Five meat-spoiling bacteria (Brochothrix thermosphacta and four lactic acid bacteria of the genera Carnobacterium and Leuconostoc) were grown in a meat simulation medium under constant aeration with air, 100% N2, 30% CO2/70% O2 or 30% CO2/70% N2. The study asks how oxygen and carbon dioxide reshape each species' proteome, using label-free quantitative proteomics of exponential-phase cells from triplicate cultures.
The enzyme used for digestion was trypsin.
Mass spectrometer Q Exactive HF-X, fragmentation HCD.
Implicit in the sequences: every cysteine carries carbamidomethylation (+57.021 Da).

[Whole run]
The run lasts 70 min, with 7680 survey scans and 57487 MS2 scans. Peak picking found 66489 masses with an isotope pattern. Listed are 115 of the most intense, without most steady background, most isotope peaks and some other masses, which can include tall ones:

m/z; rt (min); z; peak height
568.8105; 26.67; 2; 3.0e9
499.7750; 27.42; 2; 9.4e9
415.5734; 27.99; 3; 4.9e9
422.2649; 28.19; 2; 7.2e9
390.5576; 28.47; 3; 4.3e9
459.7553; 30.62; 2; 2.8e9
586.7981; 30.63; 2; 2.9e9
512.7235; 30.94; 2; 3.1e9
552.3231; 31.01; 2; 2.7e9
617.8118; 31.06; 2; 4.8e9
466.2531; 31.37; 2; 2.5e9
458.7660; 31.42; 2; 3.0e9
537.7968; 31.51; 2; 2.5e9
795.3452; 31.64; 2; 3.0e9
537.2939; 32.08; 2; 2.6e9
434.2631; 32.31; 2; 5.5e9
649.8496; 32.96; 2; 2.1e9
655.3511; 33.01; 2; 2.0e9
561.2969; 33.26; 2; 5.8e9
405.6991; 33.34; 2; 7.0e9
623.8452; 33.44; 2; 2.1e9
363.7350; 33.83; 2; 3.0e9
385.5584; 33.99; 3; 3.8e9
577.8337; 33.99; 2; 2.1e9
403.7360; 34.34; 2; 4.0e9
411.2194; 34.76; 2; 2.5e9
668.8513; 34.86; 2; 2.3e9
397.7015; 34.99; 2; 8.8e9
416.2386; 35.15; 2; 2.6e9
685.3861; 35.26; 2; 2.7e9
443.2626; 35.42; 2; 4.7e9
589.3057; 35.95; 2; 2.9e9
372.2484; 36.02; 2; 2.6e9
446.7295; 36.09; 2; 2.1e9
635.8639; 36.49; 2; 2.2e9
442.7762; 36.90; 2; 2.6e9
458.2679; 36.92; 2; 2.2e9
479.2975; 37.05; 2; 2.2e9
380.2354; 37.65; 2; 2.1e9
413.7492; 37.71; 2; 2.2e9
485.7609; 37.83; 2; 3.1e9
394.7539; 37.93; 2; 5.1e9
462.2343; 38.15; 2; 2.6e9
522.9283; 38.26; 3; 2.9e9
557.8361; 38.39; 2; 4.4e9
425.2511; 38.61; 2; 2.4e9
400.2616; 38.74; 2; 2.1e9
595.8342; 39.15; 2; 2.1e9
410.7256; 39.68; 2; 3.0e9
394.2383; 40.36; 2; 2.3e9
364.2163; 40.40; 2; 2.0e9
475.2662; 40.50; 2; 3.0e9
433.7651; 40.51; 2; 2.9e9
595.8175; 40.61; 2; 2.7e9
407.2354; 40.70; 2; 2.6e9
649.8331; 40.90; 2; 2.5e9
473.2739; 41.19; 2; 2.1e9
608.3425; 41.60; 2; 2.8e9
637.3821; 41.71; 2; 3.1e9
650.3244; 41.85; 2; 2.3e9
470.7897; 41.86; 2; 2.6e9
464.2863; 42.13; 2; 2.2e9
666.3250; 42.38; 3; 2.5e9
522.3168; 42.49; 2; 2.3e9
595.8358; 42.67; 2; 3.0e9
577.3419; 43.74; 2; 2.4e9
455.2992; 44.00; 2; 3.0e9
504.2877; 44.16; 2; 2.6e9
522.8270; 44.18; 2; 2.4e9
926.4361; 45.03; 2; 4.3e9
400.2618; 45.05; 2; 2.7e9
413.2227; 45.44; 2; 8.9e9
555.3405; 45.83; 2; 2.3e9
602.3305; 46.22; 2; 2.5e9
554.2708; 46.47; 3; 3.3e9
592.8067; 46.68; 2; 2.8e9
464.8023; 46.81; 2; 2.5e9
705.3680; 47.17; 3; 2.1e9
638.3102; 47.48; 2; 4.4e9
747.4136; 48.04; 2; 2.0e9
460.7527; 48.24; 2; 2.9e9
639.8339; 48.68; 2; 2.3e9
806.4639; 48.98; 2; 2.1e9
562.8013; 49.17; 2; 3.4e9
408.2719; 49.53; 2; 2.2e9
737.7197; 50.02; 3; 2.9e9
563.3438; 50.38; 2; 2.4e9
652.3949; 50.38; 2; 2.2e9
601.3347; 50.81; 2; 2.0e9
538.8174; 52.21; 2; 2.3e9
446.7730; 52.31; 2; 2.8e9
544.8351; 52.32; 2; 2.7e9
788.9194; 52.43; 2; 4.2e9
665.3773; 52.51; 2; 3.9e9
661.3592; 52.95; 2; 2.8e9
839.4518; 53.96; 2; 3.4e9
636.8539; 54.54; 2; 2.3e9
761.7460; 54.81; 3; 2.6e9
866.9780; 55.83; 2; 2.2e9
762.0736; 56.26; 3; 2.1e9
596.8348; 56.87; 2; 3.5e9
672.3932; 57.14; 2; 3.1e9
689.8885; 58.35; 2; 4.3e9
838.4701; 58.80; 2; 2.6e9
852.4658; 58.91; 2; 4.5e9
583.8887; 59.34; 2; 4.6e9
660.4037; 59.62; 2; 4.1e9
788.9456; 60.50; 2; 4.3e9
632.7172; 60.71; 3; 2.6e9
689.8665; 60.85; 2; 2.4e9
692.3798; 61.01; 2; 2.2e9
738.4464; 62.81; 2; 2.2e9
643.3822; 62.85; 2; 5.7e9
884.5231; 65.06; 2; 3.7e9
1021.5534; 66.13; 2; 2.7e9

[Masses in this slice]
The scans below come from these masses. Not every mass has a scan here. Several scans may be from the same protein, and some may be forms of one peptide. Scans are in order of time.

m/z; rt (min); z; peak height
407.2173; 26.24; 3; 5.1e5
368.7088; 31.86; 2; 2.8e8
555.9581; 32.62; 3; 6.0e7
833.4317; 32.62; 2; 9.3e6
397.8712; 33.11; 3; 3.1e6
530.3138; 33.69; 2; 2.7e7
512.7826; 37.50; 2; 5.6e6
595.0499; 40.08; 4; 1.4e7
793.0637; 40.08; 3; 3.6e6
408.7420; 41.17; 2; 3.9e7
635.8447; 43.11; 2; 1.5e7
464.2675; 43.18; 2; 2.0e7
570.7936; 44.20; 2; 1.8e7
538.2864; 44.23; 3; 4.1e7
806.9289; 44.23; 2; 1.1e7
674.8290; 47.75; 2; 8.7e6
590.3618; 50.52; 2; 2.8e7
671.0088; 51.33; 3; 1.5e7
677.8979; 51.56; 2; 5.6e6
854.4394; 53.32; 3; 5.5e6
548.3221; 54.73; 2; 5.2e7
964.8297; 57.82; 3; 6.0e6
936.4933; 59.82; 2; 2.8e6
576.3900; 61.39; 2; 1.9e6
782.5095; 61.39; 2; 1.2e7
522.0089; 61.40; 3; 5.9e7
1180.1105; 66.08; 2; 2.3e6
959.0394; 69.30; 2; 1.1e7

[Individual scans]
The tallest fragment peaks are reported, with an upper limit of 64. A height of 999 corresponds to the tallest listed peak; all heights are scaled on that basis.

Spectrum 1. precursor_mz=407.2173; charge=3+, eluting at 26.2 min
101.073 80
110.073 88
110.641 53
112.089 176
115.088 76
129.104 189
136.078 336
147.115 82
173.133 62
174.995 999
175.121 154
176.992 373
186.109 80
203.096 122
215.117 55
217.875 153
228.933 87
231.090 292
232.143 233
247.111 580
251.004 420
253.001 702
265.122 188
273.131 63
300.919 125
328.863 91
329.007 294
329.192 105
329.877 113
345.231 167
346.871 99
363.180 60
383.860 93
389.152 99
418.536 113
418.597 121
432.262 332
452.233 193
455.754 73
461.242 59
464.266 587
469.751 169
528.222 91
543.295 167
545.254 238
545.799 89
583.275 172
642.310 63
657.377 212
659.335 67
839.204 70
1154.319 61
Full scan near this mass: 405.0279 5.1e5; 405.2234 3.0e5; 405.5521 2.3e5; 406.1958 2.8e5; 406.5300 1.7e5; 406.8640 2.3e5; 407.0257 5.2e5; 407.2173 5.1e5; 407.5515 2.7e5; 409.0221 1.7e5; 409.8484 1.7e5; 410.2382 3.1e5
Peak annotations: y1 = 175.121, y2 = 232.143, y3 = 345.231, y4 = 432.262, y6 = 657.377, y6++ = 329.192, y8++ = 464.266, y9++ = 545.799, y2-NH3 = 215.117, y5-NH3 = 543.295, y8-NH3++ = 455.754, b3-H2O = 389.152, b4-H2O = 545.254, b4-H2O++ = 273.131, b5-H2O = 642.310, a2 = 265.122, Q immonium = 101.073, R-NH3 immonium = 112.089, Y immonium = 136.078
Peptide matches:
1. EYNRPQSIGR (near certain)
From: Probable glycine dehydrogenase (decarboxylating) subunit 2 (gcvPB, A0A2X0QD22)

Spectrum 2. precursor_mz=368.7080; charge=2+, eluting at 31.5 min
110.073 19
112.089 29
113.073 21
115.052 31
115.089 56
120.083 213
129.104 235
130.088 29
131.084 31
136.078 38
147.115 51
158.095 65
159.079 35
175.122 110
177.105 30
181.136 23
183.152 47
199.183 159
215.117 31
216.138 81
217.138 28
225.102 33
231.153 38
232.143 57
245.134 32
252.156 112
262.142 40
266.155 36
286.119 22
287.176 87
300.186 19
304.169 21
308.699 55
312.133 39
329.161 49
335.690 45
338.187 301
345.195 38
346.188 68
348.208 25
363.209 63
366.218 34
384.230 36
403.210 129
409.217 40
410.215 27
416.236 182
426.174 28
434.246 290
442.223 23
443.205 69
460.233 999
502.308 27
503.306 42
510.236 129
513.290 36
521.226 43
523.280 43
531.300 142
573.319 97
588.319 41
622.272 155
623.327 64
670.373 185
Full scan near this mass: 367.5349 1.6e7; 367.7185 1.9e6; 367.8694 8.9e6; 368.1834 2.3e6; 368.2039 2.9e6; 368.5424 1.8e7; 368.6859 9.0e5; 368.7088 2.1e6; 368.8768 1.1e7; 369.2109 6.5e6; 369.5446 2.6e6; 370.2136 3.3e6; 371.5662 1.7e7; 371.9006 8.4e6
Peak annotations: y1 = 147.115, b2 = 115.052, b4 = 286.119, b5 = 442.223, y1-NH3 = 130.088, F immonium = 120.083
Peptide matches:
1. GGNGRFK isolated at M+1 (toss-up)
From: N-acetylmuramic acid PTS permease - MurP subunit (murP, A0A2X0QFU7), if the peptide is right

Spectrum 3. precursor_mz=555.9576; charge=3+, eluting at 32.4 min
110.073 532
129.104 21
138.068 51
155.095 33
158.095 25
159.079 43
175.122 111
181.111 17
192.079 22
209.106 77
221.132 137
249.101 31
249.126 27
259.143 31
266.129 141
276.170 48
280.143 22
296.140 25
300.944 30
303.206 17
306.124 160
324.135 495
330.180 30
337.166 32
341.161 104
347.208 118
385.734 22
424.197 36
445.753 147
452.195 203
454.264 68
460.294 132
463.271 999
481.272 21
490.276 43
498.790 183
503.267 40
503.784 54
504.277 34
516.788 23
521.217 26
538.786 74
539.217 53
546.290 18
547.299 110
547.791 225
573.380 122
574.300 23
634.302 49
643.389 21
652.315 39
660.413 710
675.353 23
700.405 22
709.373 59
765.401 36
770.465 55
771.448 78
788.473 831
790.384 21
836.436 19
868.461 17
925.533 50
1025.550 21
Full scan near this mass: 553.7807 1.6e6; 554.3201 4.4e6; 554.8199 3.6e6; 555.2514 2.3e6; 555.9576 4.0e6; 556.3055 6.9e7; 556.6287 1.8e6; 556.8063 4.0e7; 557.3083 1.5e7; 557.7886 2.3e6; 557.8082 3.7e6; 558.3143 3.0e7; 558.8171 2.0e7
Peak annotations: y3 = 303.206, y7 = 643.389, y8 = 700.405, y13 = 1025.550, y17++ = 709.373, b2 = 249.126, y1-H2O = 129.104, y13-H2O++ = 504.277, a2 = 221.132, H immonium = 110.073
Peptide matches:
1. TFTGPHGGGGPGSGPVGVK (very likely)
From: Probable glycine dehydrogenase (decarboxylating) subunit 2 (gcvPB, A0A2X0QD22)
Looks chimeric with: DAHQSLLATR [z=2] - y1 = 175.122, y2 = 276.170, b3 = 324.135, y3 = 347.208, b4 = 452.195, y4 = 460.294, y5 = 573.380, b6 = 652.315, y6 = 660.413, b7 = 765.401, y7 = 788.473, b8 = 836.436, y8 = 925.533

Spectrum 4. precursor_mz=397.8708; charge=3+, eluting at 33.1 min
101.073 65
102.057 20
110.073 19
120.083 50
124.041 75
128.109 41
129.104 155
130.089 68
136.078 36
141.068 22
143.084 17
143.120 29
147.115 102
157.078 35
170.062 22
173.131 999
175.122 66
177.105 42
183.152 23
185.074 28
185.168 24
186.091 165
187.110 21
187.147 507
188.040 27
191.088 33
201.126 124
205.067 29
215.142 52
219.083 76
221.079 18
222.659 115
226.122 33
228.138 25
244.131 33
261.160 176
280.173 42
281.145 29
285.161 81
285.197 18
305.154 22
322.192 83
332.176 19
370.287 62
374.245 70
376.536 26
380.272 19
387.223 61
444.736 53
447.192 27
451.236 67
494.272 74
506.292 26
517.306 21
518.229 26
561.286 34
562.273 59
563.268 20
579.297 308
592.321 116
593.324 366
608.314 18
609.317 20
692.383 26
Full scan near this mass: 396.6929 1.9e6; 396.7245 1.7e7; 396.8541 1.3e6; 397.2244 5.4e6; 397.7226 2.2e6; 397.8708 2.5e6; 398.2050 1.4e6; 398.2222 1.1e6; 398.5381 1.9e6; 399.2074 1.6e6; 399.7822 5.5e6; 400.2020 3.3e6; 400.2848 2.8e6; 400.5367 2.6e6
Peak annotations: y1 = 175.122, y3++ = 222.659, y4++ = 280.173, y6++ = 387.223, y7++ = 444.736, y8++ = 494.272, b2 = 205.067, b2-CH4SO = 141.068, precursor-CH4SO+++ = 376.536
Peptide matches:
1. GM[+15.9949]VDVDDLRR (very likely)
From: Probable glycine dehydrogenase (decarboxylating) subunit 2 (gcvPB, A0A2X0QD22)

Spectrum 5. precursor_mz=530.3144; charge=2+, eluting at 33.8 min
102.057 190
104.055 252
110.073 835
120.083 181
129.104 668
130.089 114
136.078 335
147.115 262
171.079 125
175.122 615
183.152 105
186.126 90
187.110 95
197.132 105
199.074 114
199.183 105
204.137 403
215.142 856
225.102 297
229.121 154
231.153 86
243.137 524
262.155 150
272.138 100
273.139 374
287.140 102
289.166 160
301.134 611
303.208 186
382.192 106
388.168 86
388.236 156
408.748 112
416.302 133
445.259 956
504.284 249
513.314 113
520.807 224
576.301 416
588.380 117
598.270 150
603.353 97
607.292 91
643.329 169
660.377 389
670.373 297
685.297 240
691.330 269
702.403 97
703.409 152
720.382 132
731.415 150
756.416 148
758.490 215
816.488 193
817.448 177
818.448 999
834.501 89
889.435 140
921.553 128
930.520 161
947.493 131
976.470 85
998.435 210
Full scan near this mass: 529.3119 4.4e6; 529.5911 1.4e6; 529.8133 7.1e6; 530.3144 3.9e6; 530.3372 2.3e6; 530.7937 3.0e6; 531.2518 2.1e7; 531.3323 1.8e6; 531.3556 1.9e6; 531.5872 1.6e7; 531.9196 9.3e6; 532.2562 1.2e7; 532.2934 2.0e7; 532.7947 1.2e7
Peak annotations: y1 = 147.115, y2 = 204.137, y3 = 303.208, y6 = 588.380, y8 = 758.490, y9 = 921.553, b2 = 301.134, b6 = 643.329, b7 = 756.416, y1-H2O = 129.104, y1-NH3 = 130.089, y2-H2O = 186.126, y2-NH3 = 187.110, b3-H2O = 382.192, a2 = 273.139, precursor-H2O++ = 520.807, H immonium = 110.073, Y immonium = 136.078
Peptide matches:
1. HYVATALVGK isolated at M+1 (near certain)
From: Class I SAM-dependent rRNA methyltransferase (rlmI, A0A1D2K448)

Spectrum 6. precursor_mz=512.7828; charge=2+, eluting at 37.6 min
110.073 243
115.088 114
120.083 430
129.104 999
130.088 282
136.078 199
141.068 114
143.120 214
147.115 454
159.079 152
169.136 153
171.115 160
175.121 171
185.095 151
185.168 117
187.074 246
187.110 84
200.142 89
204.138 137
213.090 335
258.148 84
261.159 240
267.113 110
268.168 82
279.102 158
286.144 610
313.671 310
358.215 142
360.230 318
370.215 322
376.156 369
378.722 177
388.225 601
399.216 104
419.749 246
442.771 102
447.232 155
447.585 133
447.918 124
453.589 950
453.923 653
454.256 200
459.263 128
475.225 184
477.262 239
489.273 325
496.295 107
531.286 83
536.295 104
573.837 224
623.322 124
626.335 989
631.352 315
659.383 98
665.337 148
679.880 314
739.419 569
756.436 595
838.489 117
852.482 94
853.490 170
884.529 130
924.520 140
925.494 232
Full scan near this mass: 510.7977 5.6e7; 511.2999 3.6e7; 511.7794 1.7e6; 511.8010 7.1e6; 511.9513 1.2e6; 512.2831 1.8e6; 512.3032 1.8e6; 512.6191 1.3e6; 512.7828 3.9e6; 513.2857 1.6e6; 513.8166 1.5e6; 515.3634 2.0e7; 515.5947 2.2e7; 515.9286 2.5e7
Peak annotations: y1 = 147.115, y2 = 204.138, y3 = 261.159, y4 = 360.230, y5 = 489.273, y6 = 626.335, y6++ = 313.671, y7 = 739.419, y7++ = 370.215, y8 = 838.489, y8++ = 419.749, y9++ = 477.262, b2 = 187.074, b3 = 286.144, b5 = 536.295, b6 = 665.337, y1-H2O = 129.104, y1-NH3 = 130.088, y2-NH3 = 187.110, a2 = 159.079, a3 = 258.148, H immonium = 110.073
Peptide matches:
1. ADVIHEVGGK (near certain)
From: Probable glycine dehydrogenase (decarboxylating) subunit 2 (gcvPB, A0A2X0QD22)

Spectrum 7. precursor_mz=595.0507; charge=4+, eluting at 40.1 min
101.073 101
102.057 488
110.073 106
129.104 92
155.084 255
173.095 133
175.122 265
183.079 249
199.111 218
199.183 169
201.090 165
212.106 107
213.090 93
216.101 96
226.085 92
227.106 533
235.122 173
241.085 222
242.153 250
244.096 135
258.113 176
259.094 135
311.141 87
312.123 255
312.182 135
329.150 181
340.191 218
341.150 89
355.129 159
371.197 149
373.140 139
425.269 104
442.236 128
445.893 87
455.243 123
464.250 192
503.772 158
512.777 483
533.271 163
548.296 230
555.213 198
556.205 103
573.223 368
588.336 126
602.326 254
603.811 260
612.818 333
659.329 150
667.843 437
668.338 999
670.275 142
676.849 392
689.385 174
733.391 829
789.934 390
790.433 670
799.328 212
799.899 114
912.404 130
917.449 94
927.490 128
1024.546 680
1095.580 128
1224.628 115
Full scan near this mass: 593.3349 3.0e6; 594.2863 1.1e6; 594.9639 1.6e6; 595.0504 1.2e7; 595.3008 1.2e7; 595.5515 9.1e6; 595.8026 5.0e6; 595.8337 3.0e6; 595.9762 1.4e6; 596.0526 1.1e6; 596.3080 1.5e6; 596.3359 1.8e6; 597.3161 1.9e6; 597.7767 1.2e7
Peak annotations: y1 = 175.122, y2 = 312.182, y3 = 425.269, y4 = 588.336, y5 = 689.385, y6 = 790.433, y7 = 927.490, y7++ = 464.250, y8 = 1024.546, y8++ = 512.777, y9 = 1095.580, y9++ = 548.296, y10 = 1224.628, y10++ = 612.818, y11++ = 676.849, y12++ = 733.391, y13++ = 789.934, y15+++ = 602.326, b2 = 201.090, b5 = 573.223, b6 = 670.275, b7 = 799.328, b8 = 912.404, y7-H2O++ = 455.243, y8-H2O++ = 503.772, y10-H2O++ = 603.811, y11-H2O++ = 667.843, y11-NH3++ = 668.338, b2-H2O = 183.079, b3-H2O = 312.123, b5-H2O = 555.213, a1 = 102.057, a2 = 173.095, internal PE-CO = 199.111, internal NP = 212.106, internal EN-CO = 216.101, internal EN-H2O = 226.085, internal PE = 227.106, internal PH = 235.122, internal EE-H2O = 241.085, internal IQ = 242.153, internal EN = 244.096, internal QE = 258.113, internal EE = 259.094, internal QEA-H2O = 311.141, internal QEA = 329.150, internal PEI = 340.191, internal ENP = 341.150, internal EEN-H2O = 355.129, internal IQE = 371.197, internal EEN = 373.140, internal IQEA = 442.236, Q immonium = 101.073, H immonium = 110.073
Peptide matches:
1. EAEENPEIIQEAPHTTYIHR (near certain)
From: Probable glycine dehydrogenase (decarboxylating) subunit 2 (gcvPB, A0A2X0QD22)

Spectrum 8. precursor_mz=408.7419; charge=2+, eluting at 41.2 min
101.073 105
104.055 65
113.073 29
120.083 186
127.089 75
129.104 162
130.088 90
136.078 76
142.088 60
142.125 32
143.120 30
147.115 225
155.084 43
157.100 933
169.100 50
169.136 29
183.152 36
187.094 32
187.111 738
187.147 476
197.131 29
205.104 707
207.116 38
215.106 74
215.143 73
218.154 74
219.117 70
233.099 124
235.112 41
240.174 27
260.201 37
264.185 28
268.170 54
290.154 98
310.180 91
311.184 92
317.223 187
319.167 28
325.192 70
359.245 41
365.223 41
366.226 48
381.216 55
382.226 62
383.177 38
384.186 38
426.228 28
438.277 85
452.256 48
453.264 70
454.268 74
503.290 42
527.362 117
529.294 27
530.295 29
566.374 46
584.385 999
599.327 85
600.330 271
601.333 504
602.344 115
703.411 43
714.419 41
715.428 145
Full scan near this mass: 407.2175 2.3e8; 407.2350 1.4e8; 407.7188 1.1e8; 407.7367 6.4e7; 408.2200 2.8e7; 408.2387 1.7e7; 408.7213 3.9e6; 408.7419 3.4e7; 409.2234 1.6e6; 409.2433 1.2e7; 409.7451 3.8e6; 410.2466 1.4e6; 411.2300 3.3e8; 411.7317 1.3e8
Peak annotations: y1 = 147.115, y2 = 260.201, y3 = 317.223, y5 = 527.362, y5++ = 264.185, y6 = 584.385, y7 = 715.428, b2 = 233.099, y1-H2O = 129.104, y1-NH3 = 130.088, a2 = 205.104, internal GPI = 268.170, internal GPIG = 325.192, M immonium = 104.055
Peptide matches:
1. TMGPIGLK (near certain)
From: Probable glycine dehydrogenase (decarboxylating) subunit 2 (gcvPB, A0A2X0QD22)

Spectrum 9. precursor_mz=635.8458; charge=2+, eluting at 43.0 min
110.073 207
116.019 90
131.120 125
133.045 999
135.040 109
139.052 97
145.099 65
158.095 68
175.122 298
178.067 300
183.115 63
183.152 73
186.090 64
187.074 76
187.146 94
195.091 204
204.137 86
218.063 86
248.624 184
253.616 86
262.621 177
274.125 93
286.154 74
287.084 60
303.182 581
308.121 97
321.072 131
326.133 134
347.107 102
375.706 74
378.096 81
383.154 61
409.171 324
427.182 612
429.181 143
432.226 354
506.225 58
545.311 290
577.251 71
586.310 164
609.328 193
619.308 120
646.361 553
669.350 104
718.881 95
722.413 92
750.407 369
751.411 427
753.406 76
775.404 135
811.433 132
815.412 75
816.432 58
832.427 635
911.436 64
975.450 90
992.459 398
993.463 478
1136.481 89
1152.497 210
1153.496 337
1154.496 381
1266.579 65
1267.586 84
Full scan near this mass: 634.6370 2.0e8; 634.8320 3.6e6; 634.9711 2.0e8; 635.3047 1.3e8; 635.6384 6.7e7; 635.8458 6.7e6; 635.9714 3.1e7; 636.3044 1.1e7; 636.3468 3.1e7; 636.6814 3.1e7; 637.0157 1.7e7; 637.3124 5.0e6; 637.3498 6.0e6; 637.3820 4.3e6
Peak annotations: y1 = 175.122, y10++ = 586.310, y1-NH3 = 158.095
Peptide matches:
1. VPEEAIQELSR (toss-up)
From: DUF1149 domain-containing protein (BTBSAS_40093, A0A1D2KE80), if the peptide is right

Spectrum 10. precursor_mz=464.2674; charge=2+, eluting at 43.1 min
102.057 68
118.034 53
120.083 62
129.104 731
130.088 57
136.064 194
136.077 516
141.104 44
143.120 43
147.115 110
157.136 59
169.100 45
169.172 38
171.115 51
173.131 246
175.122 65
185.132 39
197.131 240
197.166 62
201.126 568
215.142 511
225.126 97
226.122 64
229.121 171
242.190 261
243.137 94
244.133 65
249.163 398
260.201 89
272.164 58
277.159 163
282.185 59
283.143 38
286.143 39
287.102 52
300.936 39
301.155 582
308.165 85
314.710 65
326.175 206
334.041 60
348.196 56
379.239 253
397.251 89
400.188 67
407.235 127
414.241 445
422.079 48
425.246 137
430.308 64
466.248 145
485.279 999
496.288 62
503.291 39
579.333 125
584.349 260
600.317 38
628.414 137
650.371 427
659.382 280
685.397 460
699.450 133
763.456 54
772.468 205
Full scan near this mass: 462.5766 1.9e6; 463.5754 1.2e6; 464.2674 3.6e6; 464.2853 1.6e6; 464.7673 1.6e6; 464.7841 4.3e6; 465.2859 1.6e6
Peak annotations: y1 = 147.115, y2 = 260.201, y4 = 503.291, b2 = 225.126, b3 = 326.175, b4 = 425.246, y1-H2O = 129.104, y1-NH3 = 130.088, y2-H2O = 242.190, y4-H2O = 485.279, y5-H2O = 584.349, y6-H2O = 685.397, b3-H2O = 308.165, b4-H2O = 407.235, a2 = 197.131, a4 = 397.251
Peptide matches:
1. [-17.0265]-QLTVDQLK (likely)
From: Aminoacetone oxidase family FAD-binding enzyme (CKN69_01425, A0A7Z8D1X7, Carnobacterium divergens), if the peptide is right
Looks chimeric with: YLALGYAR [z=2] - y1 = 175.122, b2 = 277.159, b3 = 348.196, y4 = 466.248, y5 = 579.333, y6 = 650.371, y7 = 763.456

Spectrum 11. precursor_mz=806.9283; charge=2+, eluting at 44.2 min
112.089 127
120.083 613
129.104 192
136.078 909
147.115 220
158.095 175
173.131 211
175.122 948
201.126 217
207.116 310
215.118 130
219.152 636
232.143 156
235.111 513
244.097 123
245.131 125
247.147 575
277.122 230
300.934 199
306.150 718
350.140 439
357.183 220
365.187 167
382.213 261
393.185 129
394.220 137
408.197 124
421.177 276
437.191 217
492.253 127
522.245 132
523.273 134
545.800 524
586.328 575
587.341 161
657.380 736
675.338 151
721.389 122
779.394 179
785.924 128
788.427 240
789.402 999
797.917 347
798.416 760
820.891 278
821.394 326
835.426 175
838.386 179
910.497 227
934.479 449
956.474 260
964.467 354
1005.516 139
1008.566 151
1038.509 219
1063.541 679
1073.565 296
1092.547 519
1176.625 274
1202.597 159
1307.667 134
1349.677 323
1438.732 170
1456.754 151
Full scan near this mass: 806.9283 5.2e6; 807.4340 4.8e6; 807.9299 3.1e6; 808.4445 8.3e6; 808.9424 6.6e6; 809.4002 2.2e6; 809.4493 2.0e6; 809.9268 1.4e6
Against scan 1, the neutral mass is about 393.21 Da heavier. Shared peaks include that scan's y1, y2, y6 and y9++.
Peak annotations: y1 = 175.122, y2 = 232.143, y6 = 657.380, y9++ = 545.800, b2 = 247.147, b3 = 394.220, b7 = 956.474, b12 = 1438.732, y1-NH3 = 158.095, y2-NH3 = 215.118, y8-NH3 = 910.497, y9-NH3 = 1073.565, y10-NH3 = 1202.597, y11-NH3 = 1349.677, y11-NH3++ = 675.338, a2 = 219.152, precursor-H2O++ = 797.917, precursor-NH3++ = 798.416, internal SI-CO = 173.131, internal SI = 201.126, internal FE = 277.122, R-NH3 immonium = 112.089, F immonium = 120.083, Y immonium = 136.078
Peptide matches:
1. FVFEYNRPQSIGR (near certain)
From: Probable glycine dehydrogenase (decarboxylating) subunit 2 (gcvPB, A0A2X0QD22)
Looks chimeric with: YAAMIVENSESGITK [z=2] - y1 = 147.115, b2 = 235.111, b3 = 306.150, b4 = 437.191, y8 = 835.426, y9 = 964.467, y10 = 1063.541, y11 = 1176.625, y12 = 1307.667

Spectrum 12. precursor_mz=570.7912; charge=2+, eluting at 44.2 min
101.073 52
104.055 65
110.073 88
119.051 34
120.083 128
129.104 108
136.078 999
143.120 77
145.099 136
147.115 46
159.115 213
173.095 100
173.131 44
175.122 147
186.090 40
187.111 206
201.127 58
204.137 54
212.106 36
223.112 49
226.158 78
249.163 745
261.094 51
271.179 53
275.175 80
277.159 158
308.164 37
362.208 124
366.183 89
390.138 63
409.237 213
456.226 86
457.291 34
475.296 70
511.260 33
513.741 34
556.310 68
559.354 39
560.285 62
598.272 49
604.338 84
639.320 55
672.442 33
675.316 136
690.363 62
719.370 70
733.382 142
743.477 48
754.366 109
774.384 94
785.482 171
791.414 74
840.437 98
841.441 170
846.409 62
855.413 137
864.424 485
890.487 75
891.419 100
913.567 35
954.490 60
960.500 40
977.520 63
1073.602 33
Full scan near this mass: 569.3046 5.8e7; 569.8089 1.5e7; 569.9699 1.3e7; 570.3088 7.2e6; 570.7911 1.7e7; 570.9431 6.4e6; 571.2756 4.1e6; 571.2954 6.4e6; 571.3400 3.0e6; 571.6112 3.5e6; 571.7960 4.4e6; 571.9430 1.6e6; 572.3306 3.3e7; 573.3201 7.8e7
Peak annotations: y1 = 147.115, y2 = 204.137, y3 = 275.175, y4 = 362.208, y5 = 475.296, y6 = 604.338, y7 = 733.382, y8 = 864.424, y9 = 977.520, b2 = 277.159, y1-H2O = 129.104, y2-NH3 = 187.111, y8-H2O = 846.409, a2 = 249.163, internal LS-CO = 173.131, internal LS = 201.127, internal ME = 261.094, internal MEE = 390.138, M immonium = 104.055, Y immonium = 136.078
Peptide matches:
1. YIMEELSAGK (near certain)
From: Class I SAM-dependent rRNA methyltransferase (rlmI, A0A1D2K448)
Looks chimeric with: SVVTGVEM[+15.9949]FR [z=2] - y1 = 175.122, y4 = 598.272, y6 = 754.366, y7 = 855.413, y8 = 954.490

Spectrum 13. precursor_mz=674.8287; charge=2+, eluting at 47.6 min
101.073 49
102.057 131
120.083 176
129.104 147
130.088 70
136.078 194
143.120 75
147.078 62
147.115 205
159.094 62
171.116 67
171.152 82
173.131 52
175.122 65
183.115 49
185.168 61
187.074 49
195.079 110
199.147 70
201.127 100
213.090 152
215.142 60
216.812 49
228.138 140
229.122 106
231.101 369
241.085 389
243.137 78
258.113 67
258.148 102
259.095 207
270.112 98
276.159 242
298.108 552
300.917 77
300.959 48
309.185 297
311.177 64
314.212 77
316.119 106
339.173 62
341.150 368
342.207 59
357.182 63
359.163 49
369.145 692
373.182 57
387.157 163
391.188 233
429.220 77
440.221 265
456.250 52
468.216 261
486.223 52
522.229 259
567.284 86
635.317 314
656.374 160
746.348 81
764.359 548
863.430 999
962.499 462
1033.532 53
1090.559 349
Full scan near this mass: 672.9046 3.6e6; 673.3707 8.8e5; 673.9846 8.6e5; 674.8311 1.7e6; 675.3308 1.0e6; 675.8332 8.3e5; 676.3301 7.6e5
Peak annotations: y1 = 147.115, y2 = 276.159, y3 = 391.188, y4 = 522.229, y5 = 635.317, y6 = 764.359, y7 = 863.430, y8 = 962.499, y9 = 1033.532, y10 = 1090.559, b2 = 259.095, b3 = 316.119, b4 = 387.157, b5 = 486.223, y1-H2O = 129.104, y1-NH3 = 130.088, y2-H2O = 258.148, y3-H2O = 373.182, y6-H2O = 746.348, b2-H2O = 241.085, b3-H2O = 298.108, b4-H2O = 369.145, b5-H2O = 468.216, b6-H2O = 567.284, a1 = 102.057, a2 = 231.101, a4 = 359.163, internal AV-CO = 143.120, internal AV = 171.116, internal VV-CO = 171.152, internal EG = 187.074, internal VV = 199.147, internal VE-CO = 201.127, internal EL-CO = 215.142, internal GAV = 228.138, internal VE = 229.122, internal EL = 243.137, internal EGA = 258.113, internal VEL = 342.207, internal EGAV = 357.182
Peptide matches:
1. EEGAVVELMDEK (near certain)
From: Class I SAM-dependent rRNA methyltransferase (rlmI, A0A1D2K448)

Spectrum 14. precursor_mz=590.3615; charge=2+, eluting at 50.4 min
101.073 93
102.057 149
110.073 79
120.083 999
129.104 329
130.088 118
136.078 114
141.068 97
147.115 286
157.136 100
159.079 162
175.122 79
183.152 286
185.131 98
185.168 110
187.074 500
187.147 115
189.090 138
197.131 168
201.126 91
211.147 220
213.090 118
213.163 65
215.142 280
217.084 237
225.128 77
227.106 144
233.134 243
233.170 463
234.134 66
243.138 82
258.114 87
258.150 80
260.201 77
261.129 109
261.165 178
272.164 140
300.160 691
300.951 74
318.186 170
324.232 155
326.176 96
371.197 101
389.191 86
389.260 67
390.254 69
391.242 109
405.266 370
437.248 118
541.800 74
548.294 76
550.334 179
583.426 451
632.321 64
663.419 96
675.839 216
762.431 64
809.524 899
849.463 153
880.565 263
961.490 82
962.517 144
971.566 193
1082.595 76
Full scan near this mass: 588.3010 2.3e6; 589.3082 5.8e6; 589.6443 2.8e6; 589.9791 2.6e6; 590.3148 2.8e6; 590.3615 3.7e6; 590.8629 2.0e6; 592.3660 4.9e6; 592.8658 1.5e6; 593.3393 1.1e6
Peak annotations: y1 = 147.115, y2 = 260.201, y5 = 583.426, y7 = 809.524, y7++ = 405.266, y8 = 880.565, b2 = 187.074, b3 = 300.160, b4 = 371.197, y1-H2O = 129.104, y1-NH3 = 130.088, a2 = 159.079, a3 = 272.164, internal PLI = 324.232, internal PEPL = 437.248, internal PEPLI = 550.334, internal PEPLII = 663.419, E immonium = 102.057
Peptide matches:
1. GEIAPEPLIIK (near certain)
From: Class I SAM-dependent rRNA methyltransferase (rlmI, A0A1D2K448)

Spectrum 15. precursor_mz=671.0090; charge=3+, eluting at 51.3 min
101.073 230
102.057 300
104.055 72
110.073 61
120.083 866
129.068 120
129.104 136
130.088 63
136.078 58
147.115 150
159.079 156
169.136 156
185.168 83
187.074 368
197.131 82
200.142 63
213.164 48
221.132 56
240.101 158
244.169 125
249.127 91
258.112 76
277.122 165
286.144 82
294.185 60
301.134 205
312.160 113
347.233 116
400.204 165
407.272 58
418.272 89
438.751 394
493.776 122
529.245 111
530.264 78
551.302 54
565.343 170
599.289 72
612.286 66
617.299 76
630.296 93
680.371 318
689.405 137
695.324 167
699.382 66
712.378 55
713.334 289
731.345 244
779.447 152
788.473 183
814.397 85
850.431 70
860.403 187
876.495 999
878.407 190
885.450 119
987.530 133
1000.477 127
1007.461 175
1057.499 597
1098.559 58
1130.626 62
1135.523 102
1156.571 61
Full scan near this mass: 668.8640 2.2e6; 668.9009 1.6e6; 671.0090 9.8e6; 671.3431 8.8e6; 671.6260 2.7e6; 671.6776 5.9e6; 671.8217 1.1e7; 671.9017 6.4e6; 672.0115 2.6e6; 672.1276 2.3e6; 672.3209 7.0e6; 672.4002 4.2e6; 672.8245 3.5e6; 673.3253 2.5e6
Peak annotations: y1 = 147.115, y3 = 347.233, y4 = 418.272, y5 = 565.343, y6 = 680.371, y7 = 779.447, y8 = 876.495, y8++ = 438.751, b2 = 301.134, b3 = 400.204, b4 = 529.245, b5 = 630.296, b6 = 731.345, b8 = 1007.461, b9 = 1135.523, y1-H2O = 129.104, y1-NH3 = 130.088, y9-NH3 = 987.530, y9-H2O++ = 493.776, b5-H2O = 612.286, b6-H2O = 713.334, b7-H2O = 860.403, internal AS = 159.079, internal PV-CO = 169.136, internal PV = 197.131, internal TF-CO = 221.132, internal EQ-H2O = 240.101, internal TF = 249.127, internal EQ = 258.112, internal FE = 277.122, internal PVD = 312.160, internal PVDFA = 530.264, internal PVDFAS = 617.299, Q immonium = 101.073, E immonium = 102.057, H immonium = 110.073, F immonium = 120.083, Y immonium = 136.078
Peptide matches:
1. YHVETTFEQPVDFASIK (near certain)
From: Class I SAM-dependent rRNA methyltransferase (rlmI, A0A1D2K448)
Looks chimeric with: DAVGDADYELFK [z=2] - b2 = 187.074, b3 = 286.144, y2 = 294.185, y3 = 407.272, y5 = 699.382, y7 = 885.450, y8 = 1000.477, y9 = 1057.499, y10 = 1156.571

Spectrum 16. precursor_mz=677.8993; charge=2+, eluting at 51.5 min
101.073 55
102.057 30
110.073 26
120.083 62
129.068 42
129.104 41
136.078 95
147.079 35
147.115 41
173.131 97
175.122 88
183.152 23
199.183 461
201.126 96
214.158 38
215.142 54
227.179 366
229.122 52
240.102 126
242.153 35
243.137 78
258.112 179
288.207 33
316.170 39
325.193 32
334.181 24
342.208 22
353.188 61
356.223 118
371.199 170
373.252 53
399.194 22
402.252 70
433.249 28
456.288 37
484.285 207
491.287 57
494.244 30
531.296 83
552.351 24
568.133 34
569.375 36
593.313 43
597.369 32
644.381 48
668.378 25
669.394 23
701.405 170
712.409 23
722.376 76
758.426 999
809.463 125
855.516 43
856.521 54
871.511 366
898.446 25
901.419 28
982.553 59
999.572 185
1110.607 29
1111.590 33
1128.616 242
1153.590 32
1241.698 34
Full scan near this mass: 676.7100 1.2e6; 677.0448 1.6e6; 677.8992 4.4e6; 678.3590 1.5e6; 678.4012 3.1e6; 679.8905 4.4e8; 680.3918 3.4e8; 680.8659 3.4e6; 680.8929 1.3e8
Peak annotations: y1 = 175.122, y2 = 288.207, y3 = 402.252, y4 = 531.296, y5 = 644.381, y6 = 701.405, y7 = 758.426, y8 = 871.511, y9 = 999.572, y10 = 1128.616, y11 = 1241.698, b2 = 227.179, b3 = 356.223, b4 = 484.285, b5 = 597.369, y9-NH3 = 982.553, y9-H2O++ = 491.287, y10-H2O = 1110.607, y10-NH3 = 1111.590, a2 = 199.183, a4 = 456.288, a5 = 569.375, internal QI-CO = 214.158, internal LE-CO = 215.142, internal EQ-H2O = 240.102, internal QI = 242.153, internal LE = 243.137, internal EQ = 258.112, internal LEQ-H2O = 353.188, internal LEQ = 371.199, Q immonium = 101.073, E immonium = 102.057
Peptide matches:
1. ILEQIGGLENIR (near certain)
From: N-acetylmuramic acid PTS permease - MurP subunit (murP, A0A2X0QFU7)

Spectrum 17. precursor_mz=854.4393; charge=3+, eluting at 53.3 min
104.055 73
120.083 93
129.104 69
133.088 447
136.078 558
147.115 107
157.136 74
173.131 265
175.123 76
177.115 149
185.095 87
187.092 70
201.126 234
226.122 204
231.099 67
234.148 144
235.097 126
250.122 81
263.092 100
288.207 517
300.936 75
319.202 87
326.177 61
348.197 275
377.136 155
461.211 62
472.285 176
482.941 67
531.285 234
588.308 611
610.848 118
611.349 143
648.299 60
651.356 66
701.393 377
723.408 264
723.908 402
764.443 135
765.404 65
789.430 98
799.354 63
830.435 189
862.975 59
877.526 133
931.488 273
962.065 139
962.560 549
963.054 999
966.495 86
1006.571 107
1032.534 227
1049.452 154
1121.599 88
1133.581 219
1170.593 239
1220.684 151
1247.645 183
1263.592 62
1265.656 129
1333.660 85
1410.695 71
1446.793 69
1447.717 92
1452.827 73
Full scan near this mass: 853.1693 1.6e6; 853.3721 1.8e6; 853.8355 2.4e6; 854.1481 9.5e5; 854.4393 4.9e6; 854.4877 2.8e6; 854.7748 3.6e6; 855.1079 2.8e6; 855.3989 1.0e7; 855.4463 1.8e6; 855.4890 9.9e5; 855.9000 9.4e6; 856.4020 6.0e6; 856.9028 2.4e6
Peak annotations: y1 = 147.115, y3 = 319.202, y5 = 531.285, y6 = 588.308, y7 = 701.393, y8 = 830.435, y9 = 931.488, y10 = 1032.534, y11 = 1133.581, b6 = 651.356, b7 = 764.443, b8 = 877.526, b9 = 1006.571, b10 = 1121.599, b12 = 1265.656, y1-H2O = 129.104, y2-NH3 = 201.126, b12-H2O = 1247.645, a2 = 157.136, Y immonium = 136.078
Peptide matches:
1. ALTVHELLEDGSYTTTEIGPDTAK (near certain)
From: Cupin (BTBSAS_40007, A0A1D2K3K9)

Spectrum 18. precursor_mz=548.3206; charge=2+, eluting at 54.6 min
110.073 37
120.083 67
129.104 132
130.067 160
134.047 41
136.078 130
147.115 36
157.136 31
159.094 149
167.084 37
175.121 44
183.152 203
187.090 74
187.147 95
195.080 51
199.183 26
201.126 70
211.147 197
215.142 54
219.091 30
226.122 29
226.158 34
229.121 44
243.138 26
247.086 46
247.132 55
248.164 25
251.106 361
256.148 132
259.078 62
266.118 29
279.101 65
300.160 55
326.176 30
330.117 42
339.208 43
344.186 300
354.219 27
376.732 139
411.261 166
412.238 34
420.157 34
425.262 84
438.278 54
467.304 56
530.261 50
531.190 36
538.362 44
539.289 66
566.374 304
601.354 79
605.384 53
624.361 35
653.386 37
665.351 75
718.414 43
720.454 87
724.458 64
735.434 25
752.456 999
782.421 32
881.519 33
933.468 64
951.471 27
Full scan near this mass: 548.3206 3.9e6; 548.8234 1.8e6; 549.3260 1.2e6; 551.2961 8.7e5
Peak annotations: y1 = 134.047, y2 = 247.132, y3 = 344.186, b2 = 226.158, b3 = 354.219, b4 = 467.304, b5 = 566.374, b6 = 752.456, b6++ = 376.732, b7++ = 425.262, y2-H2O = 229.121, y3-H2O = 326.176, b6-NH3 = 735.434, a6 = 724.458, internal PQI = 339.208, internal PQIV = 438.278, internal PQIVW = 624.361, W immonium = 159.094
Peptide matches:
1. KPQIVWPLD (near certain)
From: Probable glycine dehydrogenase (decarboxylating) subunit 2 (gcvPB, A0A2X0QD22)

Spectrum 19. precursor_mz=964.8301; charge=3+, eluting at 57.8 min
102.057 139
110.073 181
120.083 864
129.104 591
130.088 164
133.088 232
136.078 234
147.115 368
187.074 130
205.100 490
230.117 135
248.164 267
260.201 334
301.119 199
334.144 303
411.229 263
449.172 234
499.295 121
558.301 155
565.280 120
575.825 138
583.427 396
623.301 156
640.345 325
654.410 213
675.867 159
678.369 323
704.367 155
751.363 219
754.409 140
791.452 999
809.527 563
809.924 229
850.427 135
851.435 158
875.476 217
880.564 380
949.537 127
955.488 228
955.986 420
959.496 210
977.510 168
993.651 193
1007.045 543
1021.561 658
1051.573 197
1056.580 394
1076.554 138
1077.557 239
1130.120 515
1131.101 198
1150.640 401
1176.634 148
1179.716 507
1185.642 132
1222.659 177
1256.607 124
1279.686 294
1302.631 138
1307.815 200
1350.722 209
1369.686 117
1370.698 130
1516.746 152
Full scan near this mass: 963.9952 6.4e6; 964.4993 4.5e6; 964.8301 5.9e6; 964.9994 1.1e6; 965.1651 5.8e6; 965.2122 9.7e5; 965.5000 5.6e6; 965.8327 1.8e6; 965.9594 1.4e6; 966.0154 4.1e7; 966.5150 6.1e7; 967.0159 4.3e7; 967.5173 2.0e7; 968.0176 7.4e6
Compared with scan 14, this peptide measures about 1712.76 Da heavier. Shared peaks include scan 14's y1, y2, y5, y7 and y8.
Peak annotations: y1 = 147.115, y2 = 260.201, y5 = 583.427, y7 = 809.527, y8 = 880.564, y9 = 993.651, y11 = 1179.716, y12 = 1307.815, y12++ = 654.410, y17++ = 949.537, y18++ = 1007.045, y19++ = 1056.580, y20++ = 1130.120, y22++ = 1222.659, b2 = 205.100, b3 = 334.144, b4 = 449.172, y1-H2O = 129.104, y1-NH3 = 130.088, y21-NH3++ = 1185.642, internal N[+0.9840]GQ = 301.119, internal EIAP = 411.229, E immonium = 102.057, F immonium = 120.083
Peptide matches:
1. FGEN[+0.9840]GQFVDDDNFVKGEIAPEPLIIK (very likely)
From: Class I SAM-dependent rRNA methyltransferase (rlmI, A0A1D2K448)

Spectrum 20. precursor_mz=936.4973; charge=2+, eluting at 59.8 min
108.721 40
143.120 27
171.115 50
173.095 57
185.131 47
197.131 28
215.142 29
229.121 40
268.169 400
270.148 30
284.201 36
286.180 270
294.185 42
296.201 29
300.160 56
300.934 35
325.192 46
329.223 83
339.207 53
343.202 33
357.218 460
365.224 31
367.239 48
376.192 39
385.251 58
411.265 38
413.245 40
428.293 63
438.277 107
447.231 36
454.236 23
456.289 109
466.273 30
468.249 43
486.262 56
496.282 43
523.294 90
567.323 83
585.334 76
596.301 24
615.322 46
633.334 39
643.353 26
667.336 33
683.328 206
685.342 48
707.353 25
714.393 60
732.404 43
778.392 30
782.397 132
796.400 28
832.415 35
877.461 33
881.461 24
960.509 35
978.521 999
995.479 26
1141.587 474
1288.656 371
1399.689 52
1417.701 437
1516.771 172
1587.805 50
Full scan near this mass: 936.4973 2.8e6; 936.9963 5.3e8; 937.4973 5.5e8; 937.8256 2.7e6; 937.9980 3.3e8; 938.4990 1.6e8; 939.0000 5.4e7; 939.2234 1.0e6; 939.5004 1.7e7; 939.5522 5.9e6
Peak annotations: nothing assigned
Peptide matches: no reliable match

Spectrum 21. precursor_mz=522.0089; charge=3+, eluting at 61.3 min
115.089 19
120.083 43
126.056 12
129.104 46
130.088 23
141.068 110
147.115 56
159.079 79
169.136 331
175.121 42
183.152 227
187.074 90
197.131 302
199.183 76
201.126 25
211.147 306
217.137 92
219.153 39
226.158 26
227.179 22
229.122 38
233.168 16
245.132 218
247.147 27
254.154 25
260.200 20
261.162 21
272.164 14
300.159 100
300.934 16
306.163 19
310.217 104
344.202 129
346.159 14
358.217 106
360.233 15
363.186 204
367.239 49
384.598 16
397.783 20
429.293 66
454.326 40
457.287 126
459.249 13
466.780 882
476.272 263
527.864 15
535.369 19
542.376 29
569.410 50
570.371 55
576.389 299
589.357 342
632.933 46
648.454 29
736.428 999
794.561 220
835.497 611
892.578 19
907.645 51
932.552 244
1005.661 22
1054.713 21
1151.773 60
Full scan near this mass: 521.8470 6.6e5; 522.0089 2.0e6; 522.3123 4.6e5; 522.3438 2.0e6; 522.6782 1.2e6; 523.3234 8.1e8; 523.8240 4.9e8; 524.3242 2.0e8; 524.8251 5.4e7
Peak annotations: y1 = 147.115, y2 = 260.200, y5 = 569.410, y7 = 794.561, y7++ = 397.783, y8 = 907.645, y8++ = 454.326, y9 = 1054.713, y9++ = 527.864, y10 = 1151.773, y10++ = 576.389, y11++ = 632.933, b2 = 187.074, b3 = 300.159, y1-H2O = 129.104, y1-NH3 = 130.088, a2 = 159.079, a3 = 272.164, F immonium = 120.083
Peptide matches:
1. ADLIPFLPKPVLLK (near certain)
From: Probable glycine dehydrogenase (decarboxylating) subunit 2 (gcvPB, A0A2X0QD22)

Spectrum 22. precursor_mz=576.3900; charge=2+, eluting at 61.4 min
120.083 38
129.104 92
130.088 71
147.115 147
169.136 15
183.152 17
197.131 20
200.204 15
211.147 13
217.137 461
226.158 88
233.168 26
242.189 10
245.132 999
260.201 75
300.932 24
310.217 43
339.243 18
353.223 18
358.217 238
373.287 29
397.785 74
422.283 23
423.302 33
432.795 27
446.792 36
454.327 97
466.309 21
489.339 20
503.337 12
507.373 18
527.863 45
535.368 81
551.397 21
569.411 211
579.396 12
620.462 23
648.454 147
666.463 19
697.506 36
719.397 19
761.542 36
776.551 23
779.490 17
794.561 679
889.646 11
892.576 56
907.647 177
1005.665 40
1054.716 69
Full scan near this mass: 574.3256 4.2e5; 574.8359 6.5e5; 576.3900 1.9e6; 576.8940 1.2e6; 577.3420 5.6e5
Against scan 21, this peptide measures about 412.24 Da lighter. The two peak together, so the shorter may have broken off the longer in the ion source. The peaks in common include that scan's y2, y5, y7, y7++, y8, y8++, y9 and y9++.
Peak annotations: y1 = 147.115, y2 = 260.201, y3 = 373.287, y5 = 569.411, y6 = 697.506, y7 = 794.561, y7++ = 397.785, y8 = 907.647, y8++ = 454.327, y9 = 1054.716, y9++ = 527.863, b2 = 245.132, b3 = 358.217, b7 = 779.490, b8 = 892.576, b8++ = 446.792, b9 = 1005.665, b9++ = 503.337, y1-H2O = 129.104, y1-NH3 = 130.088, y2-H2O = 242.189, a2 = 217.137, internal PV-CO = 169.136, internal LP-CO = 183.152, internal PV = 197.131, internal LP = 211.147, internal PK = 226.158, internal PVL = 310.217, internal LPK = 339.243, internal PKPV = 422.283, internal PVLL = 423.302, internal PKPVL = 535.368, internal PKPVLL = 648.454, F immonium = 120.083
Peptide matches:
1. PFLPKPVLLK (near certain)
From: Probable glycine dehydrogenase (decarboxylating) subunit 2 (gcvPB, A0A2X0QD22)

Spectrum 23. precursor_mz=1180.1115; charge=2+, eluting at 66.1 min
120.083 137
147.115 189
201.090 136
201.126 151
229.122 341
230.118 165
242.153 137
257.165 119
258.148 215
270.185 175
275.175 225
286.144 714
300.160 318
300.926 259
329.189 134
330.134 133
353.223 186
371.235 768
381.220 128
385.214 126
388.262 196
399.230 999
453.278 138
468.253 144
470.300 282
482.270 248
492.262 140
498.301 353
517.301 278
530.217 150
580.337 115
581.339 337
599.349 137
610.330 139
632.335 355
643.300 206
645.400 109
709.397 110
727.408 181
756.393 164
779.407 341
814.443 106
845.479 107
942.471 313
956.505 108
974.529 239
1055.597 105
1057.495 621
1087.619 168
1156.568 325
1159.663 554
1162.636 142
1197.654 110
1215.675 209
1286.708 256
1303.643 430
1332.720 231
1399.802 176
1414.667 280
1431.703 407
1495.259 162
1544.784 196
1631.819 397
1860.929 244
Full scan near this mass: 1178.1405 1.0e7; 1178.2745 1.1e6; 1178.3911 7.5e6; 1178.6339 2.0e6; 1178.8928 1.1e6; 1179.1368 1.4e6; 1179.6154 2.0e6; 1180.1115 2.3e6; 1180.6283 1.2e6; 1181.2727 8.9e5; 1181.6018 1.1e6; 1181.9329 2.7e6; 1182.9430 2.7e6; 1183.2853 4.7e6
Peak annotations: y1 = 147.115, y2 = 275.175, y3 = 388.262, y4 = 517.301, y5 = 632.335, y6 = 779.407, y7 = 942.471, y8 = 1057.495, y9 = 1156.568, y10 = 1303.643, y11 = 1431.703, y12 = 1544.784, y13 = 1631.819, y15 = 1860.929, b2 = 229.122, b3 = 286.144, b4 = 399.230, b5 = 498.301, b6 = 599.349, b7 = 727.408, b8 = 814.443, b10 = 1055.597, y2-H2O = 257.165, y3-NH3 = 371.235, y11-NH3 = 1414.667, b4-H2O = 381.220, b6-H2O = 581.339, b7-H2O = 709.397, a2 = 201.126, a3 = 258.148, internal TQ = 230.118, internal IQ = 242.153, internal GLV = 270.185, internal EGL = 300.160, internal VTQ = 329.189, F immonium = 120.083
Peptide matches:
1. VEGLVTQSIQFVDYFDEIQK isolated at M+1 (near certain)
From: DUF1149 domain-containing protein (BTBSAS_40093, A0A1D2KE80)

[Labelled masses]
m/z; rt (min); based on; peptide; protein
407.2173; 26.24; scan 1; EYNRPQSIGR; gcvPB
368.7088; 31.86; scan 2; GGNGRFK isolated at M+1 (only a guess); murP, if the peptide is right
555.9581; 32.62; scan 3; TFTGPHGGGGPGSGPVGVK; gcvPB
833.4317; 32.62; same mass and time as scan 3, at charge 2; TFTGPHGGGGPGSGPVGVK; gcvPB
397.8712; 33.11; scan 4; GM[+15.9949]VDVDDLRR; gcvPB
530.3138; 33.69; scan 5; HYVATALVGK isolated at M+1; rlmI
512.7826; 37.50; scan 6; ADVIHEVGGK; gcvPB
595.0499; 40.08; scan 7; EAEENPEIIQEAPHTTYIHR; gcvPB
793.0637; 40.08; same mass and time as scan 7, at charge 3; EAEENPEIIQEAPHTTYIHR; gcvPB
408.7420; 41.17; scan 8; TMGPIGLK; gcvPB
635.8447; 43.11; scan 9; VPEEAIQELSR (uncertain); DUF1149 domain-containing protein (A0A1D2KE80), if the peptide is right
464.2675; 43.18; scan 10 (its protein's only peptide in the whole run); [-17.0265]-QLTVDQLK (uncertain); Aminoacetone oxidase family FAD-binding enzyme (A0A7Z8D1X7), if the peptide is right (rests on one peptide)
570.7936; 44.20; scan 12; YIMEELSAGK; rlmI
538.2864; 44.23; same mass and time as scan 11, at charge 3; FVFEYNRPQSIGR; gcvPB
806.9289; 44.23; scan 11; FVFEYNRPQSIGR; gcvPB
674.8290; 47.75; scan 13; EEGAVVELMDEK; rlmI
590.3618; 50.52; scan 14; GEIAPEPLIIK; rlmI
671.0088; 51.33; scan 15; YHVETTFEQPVDFASIK; rlmI
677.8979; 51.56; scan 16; ILEQIGGLENIR; murP
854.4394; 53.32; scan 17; ALTVHELLEDGSYTTTEIGPDTAK; Cupin (A0A1D2K3K9)
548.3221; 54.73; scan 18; KPQIVWPLD; gcvPB
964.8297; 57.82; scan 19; FGEN[+0.9840]GQFVDDDNFVKGEIAPEPLIIK; rlmI
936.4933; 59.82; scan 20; unknown; -
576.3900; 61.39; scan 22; PFLPKPVLLK; gcvPB
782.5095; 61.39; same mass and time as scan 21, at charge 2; ADLIPFLPKPVLLK; gcvPB
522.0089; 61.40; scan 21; ADLIPFLPKPVLLK; gcvPB
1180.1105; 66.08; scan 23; VEGLVTQSIQFVDYFDEIQK isolated at M+1; DUF1149 domain-containing protein (A0A1D2KE80)
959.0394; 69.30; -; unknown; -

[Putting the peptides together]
- Scans 1, 3, 4, 6, 7, 8, 11, 18, 21 and 22: 10 peptides of Probable glycine dehydrogenase (decarboxylating) subunit 2 (gcvPB, A0A2X0QD22). These scans cover residues 196-205, 233-242, 274-306, 311-323, 343-350, 450-469 and 478-486 of its 486 residues.
- Scans 5, 12, 13, 14, 15 and 19: 6 peptides of Class I SAM-dependent rRNA methyltransferase (rlmI, A0A1D2K448). These scans cover residues 31-42, 44-53, 155-180, 208-217 and 359-375 of its 392 residues.